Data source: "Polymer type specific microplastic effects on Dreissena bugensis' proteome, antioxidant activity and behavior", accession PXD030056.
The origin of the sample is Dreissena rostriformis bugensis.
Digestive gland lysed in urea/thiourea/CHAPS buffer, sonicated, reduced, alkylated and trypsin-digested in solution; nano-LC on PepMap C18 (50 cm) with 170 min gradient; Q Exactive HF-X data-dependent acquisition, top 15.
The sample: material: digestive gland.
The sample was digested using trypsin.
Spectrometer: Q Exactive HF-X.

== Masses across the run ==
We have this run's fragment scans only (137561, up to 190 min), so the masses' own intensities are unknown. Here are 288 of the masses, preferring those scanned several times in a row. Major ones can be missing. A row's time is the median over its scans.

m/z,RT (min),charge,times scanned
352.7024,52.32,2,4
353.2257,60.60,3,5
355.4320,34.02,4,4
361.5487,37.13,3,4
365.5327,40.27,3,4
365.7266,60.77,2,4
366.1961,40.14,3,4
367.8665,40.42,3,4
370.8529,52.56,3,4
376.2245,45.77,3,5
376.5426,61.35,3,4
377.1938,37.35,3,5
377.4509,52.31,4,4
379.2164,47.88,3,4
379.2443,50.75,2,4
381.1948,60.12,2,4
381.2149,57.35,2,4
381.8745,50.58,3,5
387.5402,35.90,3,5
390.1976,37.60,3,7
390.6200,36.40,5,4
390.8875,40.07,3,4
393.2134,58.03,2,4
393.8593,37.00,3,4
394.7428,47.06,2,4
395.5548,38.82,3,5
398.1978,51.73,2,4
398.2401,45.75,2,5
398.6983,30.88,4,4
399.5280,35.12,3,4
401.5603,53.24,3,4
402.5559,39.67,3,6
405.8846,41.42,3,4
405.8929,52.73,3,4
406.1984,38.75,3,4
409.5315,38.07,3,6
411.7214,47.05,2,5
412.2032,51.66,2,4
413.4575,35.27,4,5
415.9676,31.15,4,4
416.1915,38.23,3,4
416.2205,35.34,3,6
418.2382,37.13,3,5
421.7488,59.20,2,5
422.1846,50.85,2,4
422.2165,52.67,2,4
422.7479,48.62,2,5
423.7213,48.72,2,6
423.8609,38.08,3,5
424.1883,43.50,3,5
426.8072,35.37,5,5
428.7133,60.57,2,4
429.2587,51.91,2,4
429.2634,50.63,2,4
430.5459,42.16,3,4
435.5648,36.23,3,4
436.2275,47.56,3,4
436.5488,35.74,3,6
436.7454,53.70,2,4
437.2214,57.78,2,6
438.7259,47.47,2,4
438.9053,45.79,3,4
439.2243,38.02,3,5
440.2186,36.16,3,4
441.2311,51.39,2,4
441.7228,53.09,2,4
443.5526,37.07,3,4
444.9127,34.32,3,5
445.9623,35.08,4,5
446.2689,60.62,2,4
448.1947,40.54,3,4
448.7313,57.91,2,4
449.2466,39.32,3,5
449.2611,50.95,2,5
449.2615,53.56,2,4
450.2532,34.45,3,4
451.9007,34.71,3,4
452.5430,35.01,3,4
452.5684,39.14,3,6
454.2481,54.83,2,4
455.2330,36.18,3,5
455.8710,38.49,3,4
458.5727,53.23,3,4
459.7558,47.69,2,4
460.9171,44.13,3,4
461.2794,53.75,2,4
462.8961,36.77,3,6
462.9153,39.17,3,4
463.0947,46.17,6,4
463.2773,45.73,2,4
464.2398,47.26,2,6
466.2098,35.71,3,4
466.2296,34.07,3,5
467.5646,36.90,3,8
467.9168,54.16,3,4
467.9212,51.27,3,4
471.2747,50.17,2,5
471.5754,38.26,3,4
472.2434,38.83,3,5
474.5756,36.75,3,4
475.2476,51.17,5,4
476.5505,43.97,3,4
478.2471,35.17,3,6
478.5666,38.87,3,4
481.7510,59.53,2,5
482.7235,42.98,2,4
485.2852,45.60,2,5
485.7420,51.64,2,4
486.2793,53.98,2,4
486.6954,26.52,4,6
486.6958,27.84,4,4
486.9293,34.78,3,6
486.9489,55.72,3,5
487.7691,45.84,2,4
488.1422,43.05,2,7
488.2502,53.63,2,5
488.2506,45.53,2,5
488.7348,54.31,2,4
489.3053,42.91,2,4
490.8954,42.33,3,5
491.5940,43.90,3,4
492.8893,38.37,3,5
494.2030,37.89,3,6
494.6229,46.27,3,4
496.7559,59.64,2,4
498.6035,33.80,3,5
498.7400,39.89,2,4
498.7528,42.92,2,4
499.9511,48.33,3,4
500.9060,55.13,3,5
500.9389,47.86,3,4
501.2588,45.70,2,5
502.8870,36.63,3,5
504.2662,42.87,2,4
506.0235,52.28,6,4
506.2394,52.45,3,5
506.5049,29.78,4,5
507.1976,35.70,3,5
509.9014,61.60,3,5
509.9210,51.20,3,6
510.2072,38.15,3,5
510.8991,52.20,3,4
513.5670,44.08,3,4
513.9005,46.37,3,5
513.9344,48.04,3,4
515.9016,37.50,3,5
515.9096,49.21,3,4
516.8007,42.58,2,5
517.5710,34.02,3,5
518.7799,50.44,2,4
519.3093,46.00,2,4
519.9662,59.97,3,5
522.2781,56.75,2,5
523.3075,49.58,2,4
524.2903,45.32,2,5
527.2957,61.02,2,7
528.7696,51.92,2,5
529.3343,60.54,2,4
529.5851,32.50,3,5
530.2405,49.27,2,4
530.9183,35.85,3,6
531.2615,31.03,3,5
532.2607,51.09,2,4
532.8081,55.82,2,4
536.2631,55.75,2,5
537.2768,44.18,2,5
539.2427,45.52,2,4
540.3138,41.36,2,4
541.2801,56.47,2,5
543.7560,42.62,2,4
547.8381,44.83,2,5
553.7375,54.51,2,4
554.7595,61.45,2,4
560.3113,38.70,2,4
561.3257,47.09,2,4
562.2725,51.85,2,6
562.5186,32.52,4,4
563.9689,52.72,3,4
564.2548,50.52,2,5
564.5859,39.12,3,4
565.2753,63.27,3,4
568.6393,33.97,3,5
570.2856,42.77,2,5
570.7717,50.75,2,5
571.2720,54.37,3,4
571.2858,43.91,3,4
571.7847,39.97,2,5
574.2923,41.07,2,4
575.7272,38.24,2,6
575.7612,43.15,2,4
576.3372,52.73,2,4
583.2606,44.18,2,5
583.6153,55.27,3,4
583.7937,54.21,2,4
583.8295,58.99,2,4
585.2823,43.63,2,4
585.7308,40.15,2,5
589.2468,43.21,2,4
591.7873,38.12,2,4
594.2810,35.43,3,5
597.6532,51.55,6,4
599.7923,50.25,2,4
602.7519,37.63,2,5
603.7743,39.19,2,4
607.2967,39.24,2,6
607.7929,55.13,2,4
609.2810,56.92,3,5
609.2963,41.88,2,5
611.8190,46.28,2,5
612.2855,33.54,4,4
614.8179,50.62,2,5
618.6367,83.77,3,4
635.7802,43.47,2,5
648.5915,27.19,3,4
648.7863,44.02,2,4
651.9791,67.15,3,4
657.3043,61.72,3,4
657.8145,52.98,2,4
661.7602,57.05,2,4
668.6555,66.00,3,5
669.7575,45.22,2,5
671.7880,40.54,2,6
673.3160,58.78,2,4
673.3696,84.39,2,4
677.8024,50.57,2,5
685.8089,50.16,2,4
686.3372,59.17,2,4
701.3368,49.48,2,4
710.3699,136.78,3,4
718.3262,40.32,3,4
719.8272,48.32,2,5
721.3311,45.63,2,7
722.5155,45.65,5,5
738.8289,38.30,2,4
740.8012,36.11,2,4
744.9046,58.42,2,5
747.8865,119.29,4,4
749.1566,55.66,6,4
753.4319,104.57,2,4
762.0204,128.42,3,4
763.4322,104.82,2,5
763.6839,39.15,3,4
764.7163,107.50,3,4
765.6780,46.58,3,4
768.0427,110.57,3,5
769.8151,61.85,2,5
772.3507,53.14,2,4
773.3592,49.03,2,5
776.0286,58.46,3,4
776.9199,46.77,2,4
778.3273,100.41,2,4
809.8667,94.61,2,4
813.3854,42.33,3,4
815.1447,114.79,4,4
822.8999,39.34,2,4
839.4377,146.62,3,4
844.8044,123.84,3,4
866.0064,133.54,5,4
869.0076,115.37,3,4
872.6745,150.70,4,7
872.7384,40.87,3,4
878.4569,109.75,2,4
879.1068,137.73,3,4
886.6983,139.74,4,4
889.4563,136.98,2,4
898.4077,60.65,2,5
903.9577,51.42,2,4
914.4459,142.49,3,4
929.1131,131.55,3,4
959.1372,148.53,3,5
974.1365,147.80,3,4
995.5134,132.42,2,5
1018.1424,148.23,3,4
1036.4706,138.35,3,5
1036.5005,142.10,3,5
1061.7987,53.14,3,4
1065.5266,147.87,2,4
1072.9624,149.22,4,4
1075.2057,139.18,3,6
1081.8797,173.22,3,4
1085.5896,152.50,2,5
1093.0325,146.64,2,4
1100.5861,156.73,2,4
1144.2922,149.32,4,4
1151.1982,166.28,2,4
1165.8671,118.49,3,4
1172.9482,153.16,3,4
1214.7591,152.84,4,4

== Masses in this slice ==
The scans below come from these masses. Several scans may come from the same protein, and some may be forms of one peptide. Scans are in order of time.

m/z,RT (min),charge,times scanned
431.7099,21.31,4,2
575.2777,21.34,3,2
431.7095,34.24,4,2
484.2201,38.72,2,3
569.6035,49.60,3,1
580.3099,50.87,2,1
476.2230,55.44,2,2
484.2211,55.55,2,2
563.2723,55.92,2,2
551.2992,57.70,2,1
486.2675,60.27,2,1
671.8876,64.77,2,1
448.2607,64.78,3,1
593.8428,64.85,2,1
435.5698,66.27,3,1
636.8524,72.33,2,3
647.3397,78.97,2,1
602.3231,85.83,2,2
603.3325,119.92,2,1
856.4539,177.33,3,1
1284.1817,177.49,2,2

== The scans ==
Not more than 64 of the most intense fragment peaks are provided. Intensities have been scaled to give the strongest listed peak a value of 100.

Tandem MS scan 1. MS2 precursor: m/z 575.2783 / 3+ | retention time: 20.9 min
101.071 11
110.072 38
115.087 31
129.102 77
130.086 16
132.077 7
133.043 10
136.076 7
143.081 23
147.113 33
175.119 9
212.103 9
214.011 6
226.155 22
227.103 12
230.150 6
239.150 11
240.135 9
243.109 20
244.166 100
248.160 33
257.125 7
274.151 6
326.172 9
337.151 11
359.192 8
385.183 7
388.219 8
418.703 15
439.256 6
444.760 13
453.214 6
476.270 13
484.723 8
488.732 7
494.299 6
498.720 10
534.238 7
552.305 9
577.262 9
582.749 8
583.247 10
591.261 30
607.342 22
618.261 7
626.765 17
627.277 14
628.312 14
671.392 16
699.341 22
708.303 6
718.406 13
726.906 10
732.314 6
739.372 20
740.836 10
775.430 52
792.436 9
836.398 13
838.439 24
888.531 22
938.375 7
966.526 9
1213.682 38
Peak identities: 147.113 [y1], 244.166 [y2], 359.192 [y3], 628.312 [b5], 699.341 [b6], 836.398 [b7], 418.703 [b7++], 498.720 [b8++], 534.238 [b9++], 591.261 [b10++], 740.836 [b13++], 129.102 [y1-H2O], 130.086 [y1-NH3], 226.155 [y2-H2O], 582.749 [b10-NH3++], 618.261 [b11-NH3++], 732.314 [b13-NH3++], 101.071 [a1], 257.125 [internal-ANA], 326.172 [internal-IDP], 110.072 [imm. H], 133.043 [imm. C(cam)], 583.247 [b10-NH3++ iso1]
Hits:
1. QRVDEAHC[+57.0215]ANAIDPK (0.99)
Protein: Methyltransferase domain-containing protein (DPMN_097580, A0A9D4LBD6, Dreissena polymorpha)

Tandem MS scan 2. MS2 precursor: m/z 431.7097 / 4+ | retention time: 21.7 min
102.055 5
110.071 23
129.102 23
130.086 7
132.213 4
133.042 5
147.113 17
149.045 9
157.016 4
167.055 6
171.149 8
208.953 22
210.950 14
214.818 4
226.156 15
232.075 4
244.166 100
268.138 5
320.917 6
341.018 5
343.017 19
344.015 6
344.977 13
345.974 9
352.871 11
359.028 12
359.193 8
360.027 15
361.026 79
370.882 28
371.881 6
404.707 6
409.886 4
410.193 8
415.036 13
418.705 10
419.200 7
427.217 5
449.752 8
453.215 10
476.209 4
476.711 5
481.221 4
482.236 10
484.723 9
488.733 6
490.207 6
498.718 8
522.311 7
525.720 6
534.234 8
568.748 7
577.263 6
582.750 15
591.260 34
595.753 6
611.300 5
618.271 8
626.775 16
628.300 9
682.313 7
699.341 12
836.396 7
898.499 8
Same neutral mass as scan 1, in a different charge state. The peaks in common include scan 1's b7, b7++, b8++, b9++, b10++, y1, y2 and y3.
Peak identities: 147.113 [y1], 244.166 [y2], 359.193 [y3], 628.300 [b5], 699.341 [b6], 836.396 [b7], 418.705 [b7++], 498.718 [b8++], 534.234 [b9++], 591.260 [b10++], 626.775 [b11++], 129.102 [y1-H2O], 130.086 [y1-NH3], 226.156 [y2-H2O], 268.138 [b2-NH3], 482.236 [b4-NH3], 682.313 [b6-NH3], 410.193 [b7-NH3++], 490.207 [b8-NH3++], 525.720 [b9-NH3++], 582.750 [b10-NH3++], 618.271 [b11-NH3++], 232.075 [internal-C[+57.0215]A], 102.055 [imm. E], 110.071 [imm. H], 133.042 [imm. C(cam)]
Hits:
1. QRVDEAHC[+57.0215]ANAIDPK (0.99)
Protein: Methyltransferase domain-containing protein (DPMN_097580, A0A9D4LBD6, Dreissena polymorpha)

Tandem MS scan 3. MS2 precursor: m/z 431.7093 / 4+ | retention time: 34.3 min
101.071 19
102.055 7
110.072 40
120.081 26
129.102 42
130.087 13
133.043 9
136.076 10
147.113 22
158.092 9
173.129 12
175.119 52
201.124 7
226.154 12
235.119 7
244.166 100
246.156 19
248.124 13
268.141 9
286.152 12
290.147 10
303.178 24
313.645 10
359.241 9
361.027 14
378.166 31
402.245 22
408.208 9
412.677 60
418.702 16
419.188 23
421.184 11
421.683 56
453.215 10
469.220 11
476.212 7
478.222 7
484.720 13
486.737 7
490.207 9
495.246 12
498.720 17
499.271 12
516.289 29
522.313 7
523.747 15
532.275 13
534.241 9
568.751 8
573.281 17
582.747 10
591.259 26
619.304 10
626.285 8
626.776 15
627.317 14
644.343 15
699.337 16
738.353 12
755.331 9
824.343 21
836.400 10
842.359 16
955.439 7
Same precursor as scan 2, but 13 min later. Shared peaks include that scan's b7, b7++, b8++, b9++, b10++, b11++, y1 and y2.
Peak identities: 147.113 [y1], 244.166 [y2], 699.337 [b6], 836.400 [b7], 418.702 [b7++], 498.720 [b8++], 534.241 [b9++], 591.259 [b10++], 626.776 [b11++], 129.102 [y1-H2O], 130.087 [y1-NH3], 226.154 [y2-H2O], 268.141 [b2-NH3], 490.207 [b8-NH3++], 582.747 [b10-NH3++], 101.071 [a1], 102.055 [imm. E], 110.072 [imm. H], 133.043 [imm. C(cam)]
Hits:
1. QRVDEAHC[+57.0215]ANAIDPK (0.99)
Protein: Methyltransferase domain-containing protein (DPMN_097580, A0A9D4LBD6, Dreissena polymorpha)
Apparently also in the isolation window: RNHSMESLQQNVQR (4+), giving 175.119 [y1], 303.178 [y2], 402.245 [y3], 408.208 [b3], 516.289 [y4], 626.285 [b5], 644.343 [y5], 842.359 [b7], 955.439 [b8]

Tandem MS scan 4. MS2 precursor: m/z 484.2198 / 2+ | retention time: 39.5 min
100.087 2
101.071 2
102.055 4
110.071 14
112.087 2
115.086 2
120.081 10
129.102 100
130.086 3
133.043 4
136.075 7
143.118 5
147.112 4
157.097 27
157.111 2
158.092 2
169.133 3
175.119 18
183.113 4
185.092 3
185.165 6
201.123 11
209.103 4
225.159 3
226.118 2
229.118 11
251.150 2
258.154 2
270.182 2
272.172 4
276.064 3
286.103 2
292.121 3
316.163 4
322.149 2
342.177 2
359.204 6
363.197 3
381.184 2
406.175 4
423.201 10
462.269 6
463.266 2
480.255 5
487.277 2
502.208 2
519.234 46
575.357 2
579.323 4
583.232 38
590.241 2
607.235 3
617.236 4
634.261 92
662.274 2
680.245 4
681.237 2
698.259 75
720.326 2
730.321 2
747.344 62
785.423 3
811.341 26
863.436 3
Peak identities: 175.119 [y1], 423.201 [y3], 583.232 [y4], 292.121 [y4++], 698.259 [y5], 811.341 [y6], 406.175 [y6++], 157.097 [b2], 270.182 [b3], 158.092 [y1-NH3], 258.154 [y2-CH4SO], 359.204 [y3-CH4SO], 519.234 [y4-CH4SO], 634.261 [y5-CH4SO], 680.245 [y5-H2O], 681.237 [y5-NH3], 747.344 [y6-CH4SO], 129.102 [a2], 201.123 [internal-ID-CO], 229.118 [internal-ID], 276.064 [internal-DC[+57.0215]], 112.087 [imm. R-NH3], 133.043 [imm. C(cam)]
Hits:
1. GVIDC[+57.0215]TM[+15.9949]R (0.99)
Protein: ADP/ATP translocase (DPMN_012459, A0A9D4N724, Dreissena polymorpha)

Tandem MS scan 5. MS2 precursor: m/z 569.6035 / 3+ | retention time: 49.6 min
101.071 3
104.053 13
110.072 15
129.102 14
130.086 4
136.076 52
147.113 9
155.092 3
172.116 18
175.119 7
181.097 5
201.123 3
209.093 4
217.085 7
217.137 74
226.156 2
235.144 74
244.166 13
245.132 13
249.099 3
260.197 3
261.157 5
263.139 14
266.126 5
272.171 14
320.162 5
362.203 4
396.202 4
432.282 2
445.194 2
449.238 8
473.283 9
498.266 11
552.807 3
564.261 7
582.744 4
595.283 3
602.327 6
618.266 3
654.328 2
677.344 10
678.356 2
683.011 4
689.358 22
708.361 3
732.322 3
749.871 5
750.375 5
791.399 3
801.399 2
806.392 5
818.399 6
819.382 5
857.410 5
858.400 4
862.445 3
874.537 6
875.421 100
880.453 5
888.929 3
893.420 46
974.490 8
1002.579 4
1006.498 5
Against scan 3, the neutral mass is about 17.02 Da lighter. Recurring here: scan 3's y1 and y2. Shifted by that mass, divided by the ion's charge: that scan's b7 to 819.382, b10++ to 582.744, b11++ to 618.266.
Peak identities: 147.113 [y1], 244.166 [y2], 819.382 [b7], 582.744 [b10++], 618.266 [b11++], 732.322 [b13++], 129.102 [y1-H2O], 130.086 [y1-NH3], 226.156 [y2-H2O], 101.071 [imm. Q], 110.072 [imm. H]
Hits:
1. [-17.0265]-QRVDEAHC[+57.0215]ANAIDPK (0.90)
Protein: Methyltransferase domain-containing protein (DPMN_097580, A0A9D4LBD6, Dreissena polymorpha)
Apparently also in the isolation window: HQETVITALK (2+), giving 260.197 [y2], 266.126 [b2], 432.282 [y4], 595.283 [b5], 880.453 [b8], 1002.579 [y9]

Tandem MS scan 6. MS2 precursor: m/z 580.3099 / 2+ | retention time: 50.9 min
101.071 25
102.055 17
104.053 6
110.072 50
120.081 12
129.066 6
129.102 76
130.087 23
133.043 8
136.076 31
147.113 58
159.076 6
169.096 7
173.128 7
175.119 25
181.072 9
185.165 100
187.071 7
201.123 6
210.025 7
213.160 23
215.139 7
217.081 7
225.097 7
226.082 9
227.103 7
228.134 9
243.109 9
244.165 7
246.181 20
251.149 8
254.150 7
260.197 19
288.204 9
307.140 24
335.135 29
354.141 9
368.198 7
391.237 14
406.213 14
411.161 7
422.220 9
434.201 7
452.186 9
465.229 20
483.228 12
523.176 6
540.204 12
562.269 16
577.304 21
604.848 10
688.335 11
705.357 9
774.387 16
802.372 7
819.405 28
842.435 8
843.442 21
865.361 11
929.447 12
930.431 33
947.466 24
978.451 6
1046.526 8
Peak identities: 147.113 [y1], 260.197 [y2], 391.237 [y3], 577.304 [y5], 705.357 [y6], 819.405 [y7], 947.466 [y8], 1046.526 [y9], 213.160 [b2], 129.102 [y1-H2O], 130.087 [y1-NH3], 688.335 [y6-NH3], 802.372 [y7-NH3], 929.447 [y8-H2O], 930.431 [y8-NH3], 465.229 [y8-H2O++], 185.165 [a2], 101.071 [imm. Q], 102.055 [imm. E], 104.053 [imm. M]
Hits:
1. LVQNQGEMLK (0.99)
Protein: ADP/ATP translocase (DPMN_012459, A0A9D4N724, Dreissena polymorpha)

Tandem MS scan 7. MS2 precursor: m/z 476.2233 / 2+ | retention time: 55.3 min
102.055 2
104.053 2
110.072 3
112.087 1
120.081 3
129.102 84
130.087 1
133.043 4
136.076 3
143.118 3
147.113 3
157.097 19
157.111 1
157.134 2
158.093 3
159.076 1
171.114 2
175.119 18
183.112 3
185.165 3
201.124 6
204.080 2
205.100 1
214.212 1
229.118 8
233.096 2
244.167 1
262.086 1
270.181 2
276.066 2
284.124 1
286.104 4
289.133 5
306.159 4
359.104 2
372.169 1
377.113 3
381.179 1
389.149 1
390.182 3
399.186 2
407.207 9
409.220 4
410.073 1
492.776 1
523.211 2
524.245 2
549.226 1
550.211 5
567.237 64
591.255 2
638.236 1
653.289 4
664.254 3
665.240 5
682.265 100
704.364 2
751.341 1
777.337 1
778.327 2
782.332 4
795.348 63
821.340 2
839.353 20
Against scan 4, the neutral mass is about 15.99 Da lighter. Shared peaks include that scan's b2, b3 and y1. Shifted by that mass, divided by the ion's charge: scan 4's y3 to 407.207, y4 to 567.237, y4++ to 284.124, y5 to 682.265, y6 to 795.348.
Peak identities: 175.119 [y1], 306.159 [y2], 407.207 [y3], 567.237 [y4], 284.124 [y4++], 682.265 [y5], 795.348 [y6], 157.097 [b2], 270.181 [b3], 158.093 [y1-NH3], 289.133 [y2-NH3], 390.182 [y3-NH3], 549.226 [y4-H2O], 550.211 [y4-NH3], 664.254 [y5-H2O], 665.240 [y5-NH3], 778.327 [y6-NH3], 129.102 [a2], 201.124 [internal-ID-CO], 205.100 [internal-TM-CO], 229.118 [internal-ID], 233.096 [internal-TM], 262.086 [internal-C[+57.0215]T], 276.066 [internal-DC[+57.0215]], 359.104 [internal-DC[+57.0215]T-H2O], 377.113 [internal-DC[+57.0215]T], 389.149 [internal-IDC[+57.0215]], 104.053 [imm. M], 112.087 [imm. R-NH3], 133.043 [imm. C(cam)]
Hits:
1. GVIDC[+57.0215]TMR (0.99)
Protein: ADP/ATP translocase (DPMN_012459, A0A9D4N724, Dreissena polymorpha)

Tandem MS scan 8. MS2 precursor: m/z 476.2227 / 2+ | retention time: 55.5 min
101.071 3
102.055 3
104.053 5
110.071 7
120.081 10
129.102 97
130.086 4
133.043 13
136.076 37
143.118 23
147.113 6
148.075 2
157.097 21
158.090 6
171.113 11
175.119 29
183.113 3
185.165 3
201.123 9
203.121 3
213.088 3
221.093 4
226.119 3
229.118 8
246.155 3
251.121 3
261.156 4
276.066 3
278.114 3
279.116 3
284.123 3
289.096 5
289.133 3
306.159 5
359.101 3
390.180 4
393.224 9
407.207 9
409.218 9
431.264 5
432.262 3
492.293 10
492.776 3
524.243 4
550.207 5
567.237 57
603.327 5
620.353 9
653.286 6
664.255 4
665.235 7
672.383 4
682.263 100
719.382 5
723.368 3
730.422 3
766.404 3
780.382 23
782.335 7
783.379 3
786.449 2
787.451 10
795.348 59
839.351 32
The same precursor as scan 7 and at about the same time. The peaks in common include scan 7's b2, y1, y2, y3, y4, y4++, y5 and y6.
Peak identities: 175.119 [y1], 306.159 [y2], 407.207 [y3], 567.237 [y4], 284.123 [y4++], 682.263 [y5], 795.348 [y6], 157.097 [b2], 158.090 [y1-NH3], 289.133 [y2-NH3], 390.180 [y3-NH3], 550.207 [y4-NH3], 664.255 [y5-H2O], 665.235 [y5-NH3], 129.102 [a2], 201.123 [internal-ID-CO], 229.118 [internal-ID], 276.066 [internal-DC[+57.0215]], 104.053 [imm. M], 133.043 [imm. C(cam)]
Hits:
1. GVIDC[+57.0215]TMR (0.99)
Protein: ADP/ATP translocase (DPMN_012459, A0A9D4N724, Dreissena polymorpha)

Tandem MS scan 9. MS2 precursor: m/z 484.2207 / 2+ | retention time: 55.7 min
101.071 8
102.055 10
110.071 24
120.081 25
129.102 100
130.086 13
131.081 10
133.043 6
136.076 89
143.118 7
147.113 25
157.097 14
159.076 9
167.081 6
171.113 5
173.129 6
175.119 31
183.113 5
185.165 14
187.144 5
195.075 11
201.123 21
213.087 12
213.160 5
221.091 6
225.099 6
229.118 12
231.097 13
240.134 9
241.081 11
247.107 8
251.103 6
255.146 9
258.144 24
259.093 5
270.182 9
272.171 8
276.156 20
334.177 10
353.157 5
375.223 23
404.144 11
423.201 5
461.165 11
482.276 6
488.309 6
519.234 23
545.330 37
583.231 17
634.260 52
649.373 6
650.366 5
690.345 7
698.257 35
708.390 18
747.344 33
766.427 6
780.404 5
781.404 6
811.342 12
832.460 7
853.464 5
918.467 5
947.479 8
Same precursor as scan 4, but 16 min later. Recurring here: that scan's b2, b3, y1, y3, y4, y5 and y6.
Peak identities: 175.119 [y1], 423.201 [y3], 583.231 [y4], 698.257 [y5], 811.342 [y6], 157.097 [b2], 270.182 [b3], 519.234 [y4-CH4SO], 634.260 [y5-CH4SO], 747.344 [y6-CH4SO], 129.102 [a2], 133.043 [imm. C(cam)]
Hits:
1. GVIDC[+57.0215]TM[+15.9949]R (0.99)
Protein: ADP/ATP translocase (DPMN_012459, A0A9D4N724, Dreissena polymorpha)

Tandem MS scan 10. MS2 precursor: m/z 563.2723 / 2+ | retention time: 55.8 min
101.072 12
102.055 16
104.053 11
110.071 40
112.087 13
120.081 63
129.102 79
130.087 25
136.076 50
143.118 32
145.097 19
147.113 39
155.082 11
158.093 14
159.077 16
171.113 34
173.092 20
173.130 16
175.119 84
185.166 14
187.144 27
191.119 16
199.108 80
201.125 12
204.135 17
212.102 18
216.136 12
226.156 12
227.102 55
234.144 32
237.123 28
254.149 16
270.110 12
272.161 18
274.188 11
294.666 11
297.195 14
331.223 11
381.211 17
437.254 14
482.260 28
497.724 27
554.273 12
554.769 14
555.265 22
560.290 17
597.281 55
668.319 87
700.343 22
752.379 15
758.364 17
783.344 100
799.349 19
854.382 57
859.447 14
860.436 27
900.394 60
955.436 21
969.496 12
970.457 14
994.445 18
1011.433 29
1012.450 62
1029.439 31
Peak identities: 175.119 [y1], 274.188 [y2], 437.254 [y3], 597.281 [y4], 668.319 [y5], 783.344 [y6], 854.382 [y7], 955.436 [y8], 1012.450 [y9], 171.113 [b2], 272.161 [b3], 158.093 [y1-NH3], 994.445 [y9-H2O], 497.724 [y9-H2O++], 254.149 [b3-H2O], 143.118 [a2], 112.087 [imm. R-NH3], 136.076 [imm. Y]
Hits:
1. LGTADAC[+57.0215]YVR (0.99)
Protein: Methyltransferase domain-containing protein (DPMN_097580, A0A9D4LBD6, Dreissena polymorpha)

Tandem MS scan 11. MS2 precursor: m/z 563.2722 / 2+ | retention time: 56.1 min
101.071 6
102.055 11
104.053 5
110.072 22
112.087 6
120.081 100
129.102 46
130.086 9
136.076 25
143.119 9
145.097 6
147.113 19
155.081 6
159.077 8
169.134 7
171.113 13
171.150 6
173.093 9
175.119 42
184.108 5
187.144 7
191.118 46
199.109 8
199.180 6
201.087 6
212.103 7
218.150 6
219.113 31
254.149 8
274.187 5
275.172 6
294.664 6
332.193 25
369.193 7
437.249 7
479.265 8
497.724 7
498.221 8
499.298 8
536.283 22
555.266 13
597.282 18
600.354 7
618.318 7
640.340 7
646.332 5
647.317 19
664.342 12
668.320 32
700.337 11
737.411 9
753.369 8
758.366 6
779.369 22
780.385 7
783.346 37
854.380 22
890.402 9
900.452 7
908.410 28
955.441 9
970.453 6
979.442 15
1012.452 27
Same precursor as scan 10 and at about the same time. Shared peaks include scan 10's y2, y3, y4, y5, y6, y7, y8 and y9.
Peak identities: 175.119 [y1], 274.187 [y2], 437.249 [y3], 597.282 [y4], 668.320 [y5], 783.346 [y6], 854.380 [y7], 955.441 [y8], 1012.452 [y9], 171.113 [b2], 497.724 [y9-H2O++], 498.221 [y9-NH3++], 254.149 [b3-H2O], 143.119 [a2], 112.087 [imm. R-NH3], 136.076 [imm. Y]
Hits:
1. LGTADAC[+57.0215]YVR (0.99)
Protein: Methyltransferase domain-containing protein (DPMN_097580, A0A9D4LBD6, Dreissena polymorpha)

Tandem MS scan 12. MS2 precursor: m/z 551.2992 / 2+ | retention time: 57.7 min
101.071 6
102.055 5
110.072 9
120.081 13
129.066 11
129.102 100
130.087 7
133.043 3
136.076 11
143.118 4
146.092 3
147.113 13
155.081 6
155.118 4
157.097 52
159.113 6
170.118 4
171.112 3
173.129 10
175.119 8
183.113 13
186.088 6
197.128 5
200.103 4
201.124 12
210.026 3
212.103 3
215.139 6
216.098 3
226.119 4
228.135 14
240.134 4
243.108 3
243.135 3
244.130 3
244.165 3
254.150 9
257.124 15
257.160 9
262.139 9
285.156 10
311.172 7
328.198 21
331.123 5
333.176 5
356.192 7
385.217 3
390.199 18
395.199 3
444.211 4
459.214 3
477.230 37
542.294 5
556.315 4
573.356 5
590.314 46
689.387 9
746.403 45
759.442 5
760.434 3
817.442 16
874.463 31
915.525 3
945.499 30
Peak identities: 147.113 [y1], 262.139 [y2], 333.176 [y3], 390.199 [y4], 477.230 [y5], 590.314 [y6], 689.387 [y7], 746.403 [y8], 817.442 [y9], 874.463 [y10], 945.499 [y11], 157.097 [b2], 228.135 [b3], 285.156 [b4], 356.192 [b5], 130.087 [y1-NH3], 244.130 [y2-H2O], 129.102 [a2], 257.160 [a4], 328.198 [a5], 542.294 [precursor-H2O++], 101.071 [internal-AG-CO], 129.066 [internal-AG], 143.118 [internal-VA-CO], 171.112 [internal-VA], 173.129 [internal-LS-CO], 183.113 [internal-LS-H2O], 186.088 [internal-GAG], 200.103 [internal-AGA], 201.124 [internal-LS], 216.098 [internal-SGA], 257.124 [internal-AGAG], 331.123 [internal-SGAD]
Hits:
1. GVAGAGVLSGADK (0.99)
Protein: ADP/ATP translocase (DPMN_012459, A0A9D4N724, Dreissena polymorpha)

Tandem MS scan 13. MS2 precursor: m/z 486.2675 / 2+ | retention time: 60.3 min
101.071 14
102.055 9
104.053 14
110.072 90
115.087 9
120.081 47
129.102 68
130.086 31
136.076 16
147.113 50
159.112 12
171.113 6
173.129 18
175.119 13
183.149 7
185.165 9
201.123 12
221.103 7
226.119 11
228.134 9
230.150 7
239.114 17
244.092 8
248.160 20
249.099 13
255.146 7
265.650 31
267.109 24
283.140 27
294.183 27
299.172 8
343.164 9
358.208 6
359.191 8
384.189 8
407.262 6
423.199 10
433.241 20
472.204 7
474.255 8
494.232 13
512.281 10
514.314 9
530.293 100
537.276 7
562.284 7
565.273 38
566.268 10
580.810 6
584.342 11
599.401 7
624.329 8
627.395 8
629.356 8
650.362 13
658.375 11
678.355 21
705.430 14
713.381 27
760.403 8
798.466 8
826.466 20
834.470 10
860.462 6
Peak identities: 147.113 [y1], 294.183 [y2], 407.262 [y3], 705.430 [y7], 834.470 [y8], 267.109 [b2], 423.199 [b4], 494.232 [b5], 565.273 [b6], 283.140 [b6++], 678.355 [b7], 129.102 [y1-H2O], 130.086 [y1-NH3], 249.099 [b2-H2O], 239.114 [a2], 537.276 [a6], 650.362 [a7], 228.134 [internal-GVA], 299.172 [internal-GVAA], 102.055 [imm. E], 110.072 [imm. H], 120.081 [imm. F]
Hits:
1. HEGVAALFK (0.99)
Protein: ADP/ATP translocase (DPMN_012459, A0A9D4N724, Dreissena polymorpha)

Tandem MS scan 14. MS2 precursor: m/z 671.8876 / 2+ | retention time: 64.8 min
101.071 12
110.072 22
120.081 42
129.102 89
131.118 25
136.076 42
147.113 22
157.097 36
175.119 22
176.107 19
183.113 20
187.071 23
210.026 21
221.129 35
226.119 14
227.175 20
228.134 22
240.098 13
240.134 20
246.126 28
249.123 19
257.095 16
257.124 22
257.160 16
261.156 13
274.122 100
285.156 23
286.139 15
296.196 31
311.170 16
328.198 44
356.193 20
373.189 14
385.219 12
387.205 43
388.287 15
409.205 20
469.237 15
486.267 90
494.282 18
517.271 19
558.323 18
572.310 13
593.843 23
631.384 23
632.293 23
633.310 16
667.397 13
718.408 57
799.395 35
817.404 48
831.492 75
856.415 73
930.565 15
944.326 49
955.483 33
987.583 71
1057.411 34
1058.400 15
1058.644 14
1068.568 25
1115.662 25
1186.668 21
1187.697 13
Against scan 12, the neutral mass is about 241.18 Da heavier. Recurring here: that scan's b2, b3, b4, b5 and y1. Shifted by that mass: that scan's y5 to 718.408 (y7 here), y6 to 831.492 (y8 here), y7 to 930.565 (y9 here), y8 to 987.583 (y10 here), y11 to 1186.668 (y13 here).
Peak identities: 147.113 [y1], 388.287 [y3], 718.408 [y7], 831.492 [y8], 930.565 [y9], 987.583 [y10], 558.323 [y12++], 1186.668 [y13], 593.843 [y13++], 157.097 [b2], 228.134 [b3], 285.156 [b4], 356.193 [b5], 955.483 [b12], 129.102 [a2], 257.160 [a4], 328.198 [a5], 257.124 [internal-AGAG]
Hits:
1. GVAGAGVLSGADKLK (0.99)
Protein: ADP/ATP translocase (DPMN_012459, A0A9D4N724, Dreissena polymorpha)

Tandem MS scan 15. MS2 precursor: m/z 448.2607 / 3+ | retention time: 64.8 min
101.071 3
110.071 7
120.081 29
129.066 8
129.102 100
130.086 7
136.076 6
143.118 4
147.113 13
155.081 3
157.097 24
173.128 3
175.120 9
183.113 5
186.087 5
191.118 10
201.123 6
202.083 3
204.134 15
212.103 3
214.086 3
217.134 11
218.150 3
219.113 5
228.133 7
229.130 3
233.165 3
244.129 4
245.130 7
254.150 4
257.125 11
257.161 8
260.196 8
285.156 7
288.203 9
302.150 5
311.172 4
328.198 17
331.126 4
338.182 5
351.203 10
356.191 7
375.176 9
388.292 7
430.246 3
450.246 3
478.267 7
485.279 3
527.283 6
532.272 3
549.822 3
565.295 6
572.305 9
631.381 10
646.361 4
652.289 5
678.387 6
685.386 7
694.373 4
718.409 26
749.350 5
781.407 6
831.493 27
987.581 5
The same neutral mass as scan 14, at another charge and at about the same time. The peaks in common include that scan's b3, b4, b5, y1, y3, y7, y8 and y10.
Peak identities: 147.113 [y1], 260.196 [y2], 388.292 [y3], 631.381 [y6], 718.409 [y7], 831.493 [y8], 987.581 [y10], 157.097 [b2], 228.133 [b3], 285.156 [b4], 356.191 [b5], 130.086 [y1-NH3], 338.182 [b5-H2O], 129.102 [a2], 257.161 [a4], 328.198 [a5], 101.071 [internal-AG-CO], 129.066 [internal-AG], 173.128 [internal-LS-CO], 183.113 [internal-LS-H2O], 186.087 [internal-GAG], 201.123 [internal-LS], 244.129 [internal-DK], 257.125 [internal-AGAG], 331.126 [internal-SGAD]
Hits:
1. GVAGAGVLSGADKLK (0.99)
Protein: ADP/ATP translocase (DPMN_012459, A0A9D4N724, Dreissena polymorpha)

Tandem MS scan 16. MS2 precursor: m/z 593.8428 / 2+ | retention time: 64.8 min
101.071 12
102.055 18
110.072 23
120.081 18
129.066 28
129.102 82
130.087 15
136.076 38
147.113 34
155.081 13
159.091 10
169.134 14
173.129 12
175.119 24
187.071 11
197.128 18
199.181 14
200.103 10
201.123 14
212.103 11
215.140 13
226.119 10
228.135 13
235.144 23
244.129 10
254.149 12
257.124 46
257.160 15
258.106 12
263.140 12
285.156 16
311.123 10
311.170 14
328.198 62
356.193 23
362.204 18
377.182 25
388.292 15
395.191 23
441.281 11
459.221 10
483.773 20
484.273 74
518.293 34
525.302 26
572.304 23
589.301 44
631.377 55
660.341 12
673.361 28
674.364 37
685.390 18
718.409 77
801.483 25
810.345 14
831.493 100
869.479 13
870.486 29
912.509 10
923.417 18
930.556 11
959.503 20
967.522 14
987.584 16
Relative to scan 15, the neutral mass is about 156.09 Da lighter. Recurring here: that scan's y1, y3, y6, y7, y8 and y10. Moved by the same mass: that scan's b4 to 129.066 (b2 here), b5 to 200.103 (b3 here).
Peak identities: 147.113 [y1], 388.292 [y3], 631.377 [y6], 718.409 [y7], 831.493 [y8], 930.556 [y9], 987.584 [y10], 129.066 [b2], 200.103 [b3], 257.124 [b4], 356.193 [b5], 129.102 [y1-H2O], 130.087 [y1-NH3], 101.071 [a2], 328.198 [a5], 228.135 [internal-AGV], 285.156 [internal-GAGV]
Hits:
1. AGAGVLSGADKLK (0.99)
Protein: ADP/ATP translocase (DPMN_012459, A0A9D4N724, Dreissena polymorpha)

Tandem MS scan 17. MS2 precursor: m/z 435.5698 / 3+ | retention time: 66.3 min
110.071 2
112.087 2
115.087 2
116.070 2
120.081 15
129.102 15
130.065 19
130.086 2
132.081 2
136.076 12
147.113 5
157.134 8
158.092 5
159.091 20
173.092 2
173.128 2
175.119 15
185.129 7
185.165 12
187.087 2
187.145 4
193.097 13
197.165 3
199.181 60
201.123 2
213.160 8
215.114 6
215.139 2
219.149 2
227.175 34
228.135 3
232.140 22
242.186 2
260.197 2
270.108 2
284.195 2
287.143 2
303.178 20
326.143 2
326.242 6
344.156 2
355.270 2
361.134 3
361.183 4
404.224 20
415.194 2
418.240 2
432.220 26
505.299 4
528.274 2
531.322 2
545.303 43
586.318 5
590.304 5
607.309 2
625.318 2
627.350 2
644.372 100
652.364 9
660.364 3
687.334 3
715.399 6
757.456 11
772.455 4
Peak identities: 175.119 [y1], 232.140 [y2], 303.178 [y3], 404.224 [y4], 590.304 [y5], 242.186 [b2], 355.270 [b3], 715.399 [b7], 158.092 [y1-NH3], 215.114 [y2-NH3], 287.143 [y5-NH3++], 528.274 [b10-H2O++], 361.134 [internal-STGN[+0.9840]], 112.087 [imm. R-NH3], 159.091 [imm. W]
Hits:
1. KLLSTGN[+0.9840]WTAGR (0.95)
Protein: Methyltransferase domain-containing protein (DPMN_097580, A0A9D4LBD6, Dreissena polymorpha)

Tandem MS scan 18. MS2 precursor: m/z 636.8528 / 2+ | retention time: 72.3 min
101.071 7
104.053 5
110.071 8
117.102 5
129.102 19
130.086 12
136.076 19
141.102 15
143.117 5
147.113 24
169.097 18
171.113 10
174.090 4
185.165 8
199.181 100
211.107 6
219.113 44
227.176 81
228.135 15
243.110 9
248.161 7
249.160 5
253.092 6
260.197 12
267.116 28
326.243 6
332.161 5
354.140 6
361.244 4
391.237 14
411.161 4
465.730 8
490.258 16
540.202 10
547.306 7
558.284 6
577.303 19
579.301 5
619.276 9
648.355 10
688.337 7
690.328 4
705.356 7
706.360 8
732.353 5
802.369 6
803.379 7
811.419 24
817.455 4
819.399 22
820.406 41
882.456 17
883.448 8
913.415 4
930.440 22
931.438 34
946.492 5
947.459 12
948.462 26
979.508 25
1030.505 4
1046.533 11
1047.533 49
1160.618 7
Relative to scan 6, this peptide measures about 113.09 Da heavier. Recurring here: that scan's y1, y2, y3, y5, y6, y7, y8 and y9. Moved by the same mass: that scan's b2 to 326.243 (b3 here).
Peak identities: 147.113 [y1], 260.197 [y2], 391.237 [y3], 577.303 [y5], 705.356 [y6], 819.399 [y7], 947.459 [y8], 1046.533 [y9], 227.176 [b2], 326.243 [b3], 882.456 [b8], 129.102 [y1-H2O], 130.086 [y1-NH3], 688.337 [y6-NH3], 802.369 [y7-NH3], 930.440 [y8-NH3], 199.181 [a2], 228.135 [internal-VQ], 243.110 [internal-QN], 101.071 [imm. Q], 104.053 [imm. M]
Hits:
1. LLVQNQGEMLK (0.99)
Protein: ADP/ATP translocase (DPMN_012459, A0A9D4N724, Dreissena polymorpha)
Apparently also in the isolation window: YMPAYTGEITK (2+), giving 248.161 [y2], 361.244 [y3], 547.306 [y5], 648.355 [y6], 811.419 [y7], 979.508 [y9]

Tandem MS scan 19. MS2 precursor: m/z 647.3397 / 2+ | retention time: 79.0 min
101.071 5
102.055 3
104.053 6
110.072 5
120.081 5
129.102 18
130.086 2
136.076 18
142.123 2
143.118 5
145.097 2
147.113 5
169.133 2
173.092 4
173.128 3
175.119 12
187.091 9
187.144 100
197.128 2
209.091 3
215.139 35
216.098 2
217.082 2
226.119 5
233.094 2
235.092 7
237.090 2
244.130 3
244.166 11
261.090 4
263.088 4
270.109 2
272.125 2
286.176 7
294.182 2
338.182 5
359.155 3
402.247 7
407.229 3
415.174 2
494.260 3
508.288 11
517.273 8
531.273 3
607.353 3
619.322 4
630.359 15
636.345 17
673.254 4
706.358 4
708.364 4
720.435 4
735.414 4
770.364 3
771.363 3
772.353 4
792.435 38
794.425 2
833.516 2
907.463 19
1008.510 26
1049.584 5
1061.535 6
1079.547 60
Peak identities: 175.119 [y1], 338.182 [y2], 508.288 [y4], 636.345 [y5], 735.414 [y6], 792.435 [y7], 907.463 [y8], 1008.510 [y9], 1079.547 [y10], 215.139 [b2], 286.176 [b3], 619.322 [y5-NH3], 1061.535 [y10-H2O], 531.273 [y10-H2O++], 197.128 [b2-H2O], 187.144 [a2], 145.097 [internal-AT-CO], 173.092 [internal-AT], 217.082 [internal-TD], 272.125 [internal-DGV], 101.071 [imm. Q], 136.076 [imm. Y]
Hits:
1. TIATDGVQGLYR (0.99)
Protein: ADP/ATP translocase (DPMN_012459, A0A9D4N724, Dreissena polymorpha)

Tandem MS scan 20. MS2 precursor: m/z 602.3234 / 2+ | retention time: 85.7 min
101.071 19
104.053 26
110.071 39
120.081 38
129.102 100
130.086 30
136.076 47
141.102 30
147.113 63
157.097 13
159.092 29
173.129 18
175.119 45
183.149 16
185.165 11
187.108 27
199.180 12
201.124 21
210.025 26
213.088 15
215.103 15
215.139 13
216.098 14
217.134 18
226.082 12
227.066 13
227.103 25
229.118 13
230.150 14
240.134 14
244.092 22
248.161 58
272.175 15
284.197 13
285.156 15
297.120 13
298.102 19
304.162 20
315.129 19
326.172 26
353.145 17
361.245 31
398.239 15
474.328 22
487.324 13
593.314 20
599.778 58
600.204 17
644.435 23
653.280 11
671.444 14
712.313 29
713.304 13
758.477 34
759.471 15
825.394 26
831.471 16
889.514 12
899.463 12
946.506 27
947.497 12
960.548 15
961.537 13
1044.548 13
Peak identities: 147.113 [y1], 487.324 [y4], 671.444 [y6], 831.471 [y7], 946.506 [y8], 129.102 [y1-H2O], 130.086 [y1-NH3], 240.134 [b3-H2O], 230.150 [a3], 593.314 [precursor-H2O++], 101.071 [imm. Q]
Hits:
1. GSIDC[+57.0215]AIQVIK (0.90)
Protein: ADP/ATP translocase (DPMN_012459, A0A9D4N724, Dreissena polymorpha)

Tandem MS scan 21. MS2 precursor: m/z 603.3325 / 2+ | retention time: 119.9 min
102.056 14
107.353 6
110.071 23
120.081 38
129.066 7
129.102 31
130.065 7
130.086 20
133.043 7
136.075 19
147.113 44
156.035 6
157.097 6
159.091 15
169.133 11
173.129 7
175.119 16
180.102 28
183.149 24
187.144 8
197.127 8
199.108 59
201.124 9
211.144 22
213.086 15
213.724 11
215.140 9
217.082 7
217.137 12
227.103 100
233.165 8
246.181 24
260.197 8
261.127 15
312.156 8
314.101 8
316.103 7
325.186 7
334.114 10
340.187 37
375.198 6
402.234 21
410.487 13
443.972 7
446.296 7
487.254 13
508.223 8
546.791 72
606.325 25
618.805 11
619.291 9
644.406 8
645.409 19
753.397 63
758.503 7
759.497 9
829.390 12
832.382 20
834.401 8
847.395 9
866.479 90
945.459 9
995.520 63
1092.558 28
Peak identities: 147.113 [y1], 246.181 [y2], 446.296 [y4], 606.325 [y5], 753.397 [y6], 866.479 [y7], 995.520 [y8], 1092.558 [y9], 546.791 [y9++], 211.144 [b2], 340.187 [b3], 847.395 [b7], 129.102 [y1-H2O], 130.086 [y1-NH3], 829.390 [b7-H2O], 183.149 [a2], 173.129 [internal-SL-CO], 199.108 [internal-PE-CO], 201.124 [internal-SL], 227.103 [internal-PE], 487.254 [internal-PELF], 508.223 [internal-LFC[+57.0215]S], 102.056 [imm. E], 120.081 [imm. F], 133.043 [imm. C(cam)]
Hits:
1. IPELFC[+57.0215]SLVK (0.99)
Protein: Methyltransferase domain-containing protein (DPMN_097580, A0A9D4LBD6, Dreissena polymorpha)

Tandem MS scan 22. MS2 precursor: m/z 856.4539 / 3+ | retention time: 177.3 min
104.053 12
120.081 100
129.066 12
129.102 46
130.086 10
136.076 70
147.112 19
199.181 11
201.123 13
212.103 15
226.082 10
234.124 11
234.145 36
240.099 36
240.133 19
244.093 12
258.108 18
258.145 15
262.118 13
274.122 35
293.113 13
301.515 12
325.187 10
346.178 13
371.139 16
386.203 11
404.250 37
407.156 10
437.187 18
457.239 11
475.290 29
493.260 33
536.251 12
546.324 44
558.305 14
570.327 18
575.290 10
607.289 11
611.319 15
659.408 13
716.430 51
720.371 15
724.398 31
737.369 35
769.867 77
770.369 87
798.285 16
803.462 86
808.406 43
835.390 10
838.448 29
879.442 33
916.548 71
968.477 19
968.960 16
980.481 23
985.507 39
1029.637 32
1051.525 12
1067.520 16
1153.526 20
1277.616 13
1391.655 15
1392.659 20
Peak identities: 147.112 [y1], 234.145 [y2], 404.250 [y4], 475.290 [y5], 546.324 [y6], 659.408 [y7], 716.430 [y8], 803.462 [y9], 916.548 [y10], 1029.637 [y11], 258.108 [b2], 386.203 [b3], 611.319 [b5], 724.398 [b6], 838.448 [b7], 985.507 [b8], 493.260 [b8++], 1277.616 [b10], 1391.655 [b11], 769.867 [b12++], 129.102 [y1-H2O], 130.086 [y1-NH3], 240.099 [b2-H2O], 968.477 [b8-NH3], 129.066 [internal-AG], 201.123 [internal-LS], 226.082 [internal-EN-H2O], 234.124 [internal-NF-CO], 240.133 [internal-LSG-H2O], 244.093 [internal-EN], 258.145 [internal-LSG], 262.118 [internal-NF], 293.113 [internal-YE], 407.156 [internal-YEN], 120.081 [imm. F], 136.076 [imm. Y], 770.369 [b12++ iso1], 1392.659 [b11 iso1]
Hits:
1. [+42.0106]-SQKPQINFYENFLLSGIAAGISK (0.99)
Protein: ADP/ATP translocase (DPMN_012459, A0A9D4N724, Dreissena polymorpha)

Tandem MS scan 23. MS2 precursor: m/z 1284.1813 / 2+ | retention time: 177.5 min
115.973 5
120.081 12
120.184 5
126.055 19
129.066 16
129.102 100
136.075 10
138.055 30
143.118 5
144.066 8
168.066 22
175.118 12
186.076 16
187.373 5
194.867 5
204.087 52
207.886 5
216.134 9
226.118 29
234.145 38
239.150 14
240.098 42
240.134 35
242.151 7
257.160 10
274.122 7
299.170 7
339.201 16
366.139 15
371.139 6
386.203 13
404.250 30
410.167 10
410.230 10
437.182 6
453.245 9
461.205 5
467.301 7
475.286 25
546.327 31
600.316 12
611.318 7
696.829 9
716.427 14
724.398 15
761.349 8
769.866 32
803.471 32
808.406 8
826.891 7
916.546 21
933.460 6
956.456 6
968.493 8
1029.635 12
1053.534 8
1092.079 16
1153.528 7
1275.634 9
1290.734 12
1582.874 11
The same neutral mass as scan 22, in a different charge state and at about the same time. Shared peaks include that scan's y2, y4, y5, y6, y8, y9, y10 and y11.
Peak identities: 234.145 [y2], 404.250 [y4], 475.286 [y5], 546.327 [y6], 716.427 [y8], 803.471 [y9], 916.546 [y10], 1029.635 [y11], 1290.734 [y13], 1582.874 [y15], 386.203 [b3], 611.318 [b5], 724.398 [b6], 769.866 [b12++], 129.102 [y1-H2O], 216.134 [y2-H2O], 240.098 [b2-H2O], 968.493 [b8-NH3], 761.349 [b12-NH3++], 242.151 [internal-GIA], 339.201 [internal-PQI], 453.245 [internal-PQIN], 600.316 [internal-PQINF], 120.081 [imm. F], 136.075 [imm. Y]
Hits:
1. [+42.0106]-SQKPQINFYENFLLSGIAAGISK (0.99)
Protein: ADP/ATP translocase (DPMN_012459, A0A9D4N724, Dreissena polymorpha)

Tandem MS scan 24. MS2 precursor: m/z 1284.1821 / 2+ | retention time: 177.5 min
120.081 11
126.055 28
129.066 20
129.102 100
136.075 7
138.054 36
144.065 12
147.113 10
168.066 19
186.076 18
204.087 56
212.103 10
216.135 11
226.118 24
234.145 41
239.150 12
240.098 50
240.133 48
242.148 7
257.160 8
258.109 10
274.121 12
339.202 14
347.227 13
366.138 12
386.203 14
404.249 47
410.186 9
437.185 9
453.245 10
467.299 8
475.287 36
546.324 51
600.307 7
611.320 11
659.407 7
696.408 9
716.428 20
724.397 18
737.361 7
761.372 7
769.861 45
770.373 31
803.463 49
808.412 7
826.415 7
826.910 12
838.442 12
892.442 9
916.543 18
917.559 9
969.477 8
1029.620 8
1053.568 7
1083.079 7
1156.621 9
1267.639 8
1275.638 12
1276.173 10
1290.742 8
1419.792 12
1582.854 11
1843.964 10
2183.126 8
Same precursor as scan 23 and at about the same time. The peaks in common include scan 23's y5, y6, y8, y9, y10, y11, y13 and y15.
Peak identities: 147.113 [y1], 234.145 [y2], 347.227 [y3], 404.249 [y4], 475.287 [y5], 546.324 [y6], 659.407 [y7], 716.428 [y8], 803.463 [y9], 916.543 [y10], 1029.620 [y11], 1290.742 [y13], 1419.792 [y14], 1582.854 [y15], 1843.964 [y17], 258.109 [b2], 386.203 [b3], 611.320 [b5], 724.397 [b6], 838.442 [b7], 769.861 [b12++], 826.415 [b13++], 129.102 [y1-H2O], 216.135 [y2-H2O], 1083.079 [y20-NH3++], 240.098 [b2-H2O], 696.408 [a6], 129.066 [internal-AG], 226.118 [internal-PQ], 242.148 [internal-QI], 257.160 [internal-QK], 339.202 [internal-PQI], 453.245 [internal-PQIN], 467.299 [internal-KPQI], 120.081 [imm. F], 136.075 [imm. Y], 826.910 [b13++ iso1]
Hits:
1. [+42.0106]-SQKPQINFYENFLLSGIAAGISK (0.99)
Protein: ADP/ATP translocase (DPMN_012459, A0A9D4N724, Dreissena polymorpha)

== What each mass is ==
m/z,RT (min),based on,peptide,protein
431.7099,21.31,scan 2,QRVDEAHC[+57.0215]ANAIDPK,Methyltransferase domain-containing protein (A0A9D4LBD6)
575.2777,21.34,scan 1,QRVDEAHC[+57.0215]ANAIDPK,Methyltransferase domain-containing protein (A0A9D4LBD6)
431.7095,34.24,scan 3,QRVDEAHC[+57.0215]ANAIDPK,Methyltransferase domain-containing protein (A0A9D4LBD6)
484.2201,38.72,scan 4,GVIDC[+57.0215]TM[+15.9949]R,ADP/ATP translocase (A0A9D4N724)
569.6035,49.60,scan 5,[-17.0265]-QRVDEAHC[+57.0215]ANAIDPK,Methyltransferase domain-containing protein (A0A9D4LBD6)
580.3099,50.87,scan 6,LVQNQGEMLK,ADP/ATP translocase (A0A9D4N724)
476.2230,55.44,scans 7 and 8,GVIDC[+57.0215]TMR,ADP/ATP translocase (A0A9D4N724)
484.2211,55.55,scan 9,GVIDC[+57.0215]TM[+15.9949]R,ADP/ATP translocase (A0A9D4N724)
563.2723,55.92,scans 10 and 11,LGTADAC[+57.0215]YVR,Methyltransferase domain-containing protein (A0A9D4LBD6)
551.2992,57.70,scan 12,GVAGAGVLSGADK,ADP/ATP translocase (A0A9D4N724)
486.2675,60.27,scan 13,HEGVAALFK,ADP/ATP translocase (A0A9D4N724)
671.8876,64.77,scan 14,GVAGAGVLSGADKLK,ADP/ATP translocase (A0A9D4N724)
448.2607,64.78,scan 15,GVAGAGVLSGADKLK,ADP/ATP translocase (A0A9D4N724)
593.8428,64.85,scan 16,AGAGVLSGADKLK,ADP/ATP translocase (A0A9D4N724)
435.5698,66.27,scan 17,KLLSTGN[+0.9840]WTAGR,Methyltransferase domain-containing protein (A0A9D4LBD6)
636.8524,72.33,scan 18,LLVQNQGEMLK,ADP/ATP translocase (A0A9D4N724)
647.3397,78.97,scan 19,TIATDGVQGLYR,ADP/ATP translocase (A0A9D4N724)
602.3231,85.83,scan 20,GSIDC[+57.0215]AIQVIK,ADP/ATP translocase (A0A9D4N724)
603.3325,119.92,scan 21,IPELFC[+57.0215]SLVK,Methyltransferase domain-containing protein (A0A9D4LBD6)
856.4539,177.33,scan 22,[+42.0106]-SQKPQINFYENFLLSGIAAGISK,ADP/ATP translocase (A0A9D4N724)
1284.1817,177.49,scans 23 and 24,[+42.0106]-SQKPQINFYENFLLSGIAAGISK,ADP/ATP translocase (A0A9D4N724)

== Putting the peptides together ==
- Scans 1, 2, 3, 5, 10, 11, 17 and 21: 4 peptides of Methyltransferase domain-containing protein (DPMN_097580, A0A9D4LBD6, Dreissena polymorpha). These scans cover residues 39-50, 151-160, 303-317 and 320-329 of its 404 residues.
- Scans 4, 6, 7, 8, 9, 12, 13, 14, 15, 16, 18, 19, 20, 22, 23 and 24: 10 peptides of ADP/ATP translocase (DPMN_012459, A0A9D4N724, Dreissena polymorpha). These scans cover residues 2-24, 35-45, 55-62, 166-177, 251-270 and 279-293 of its 369 residues.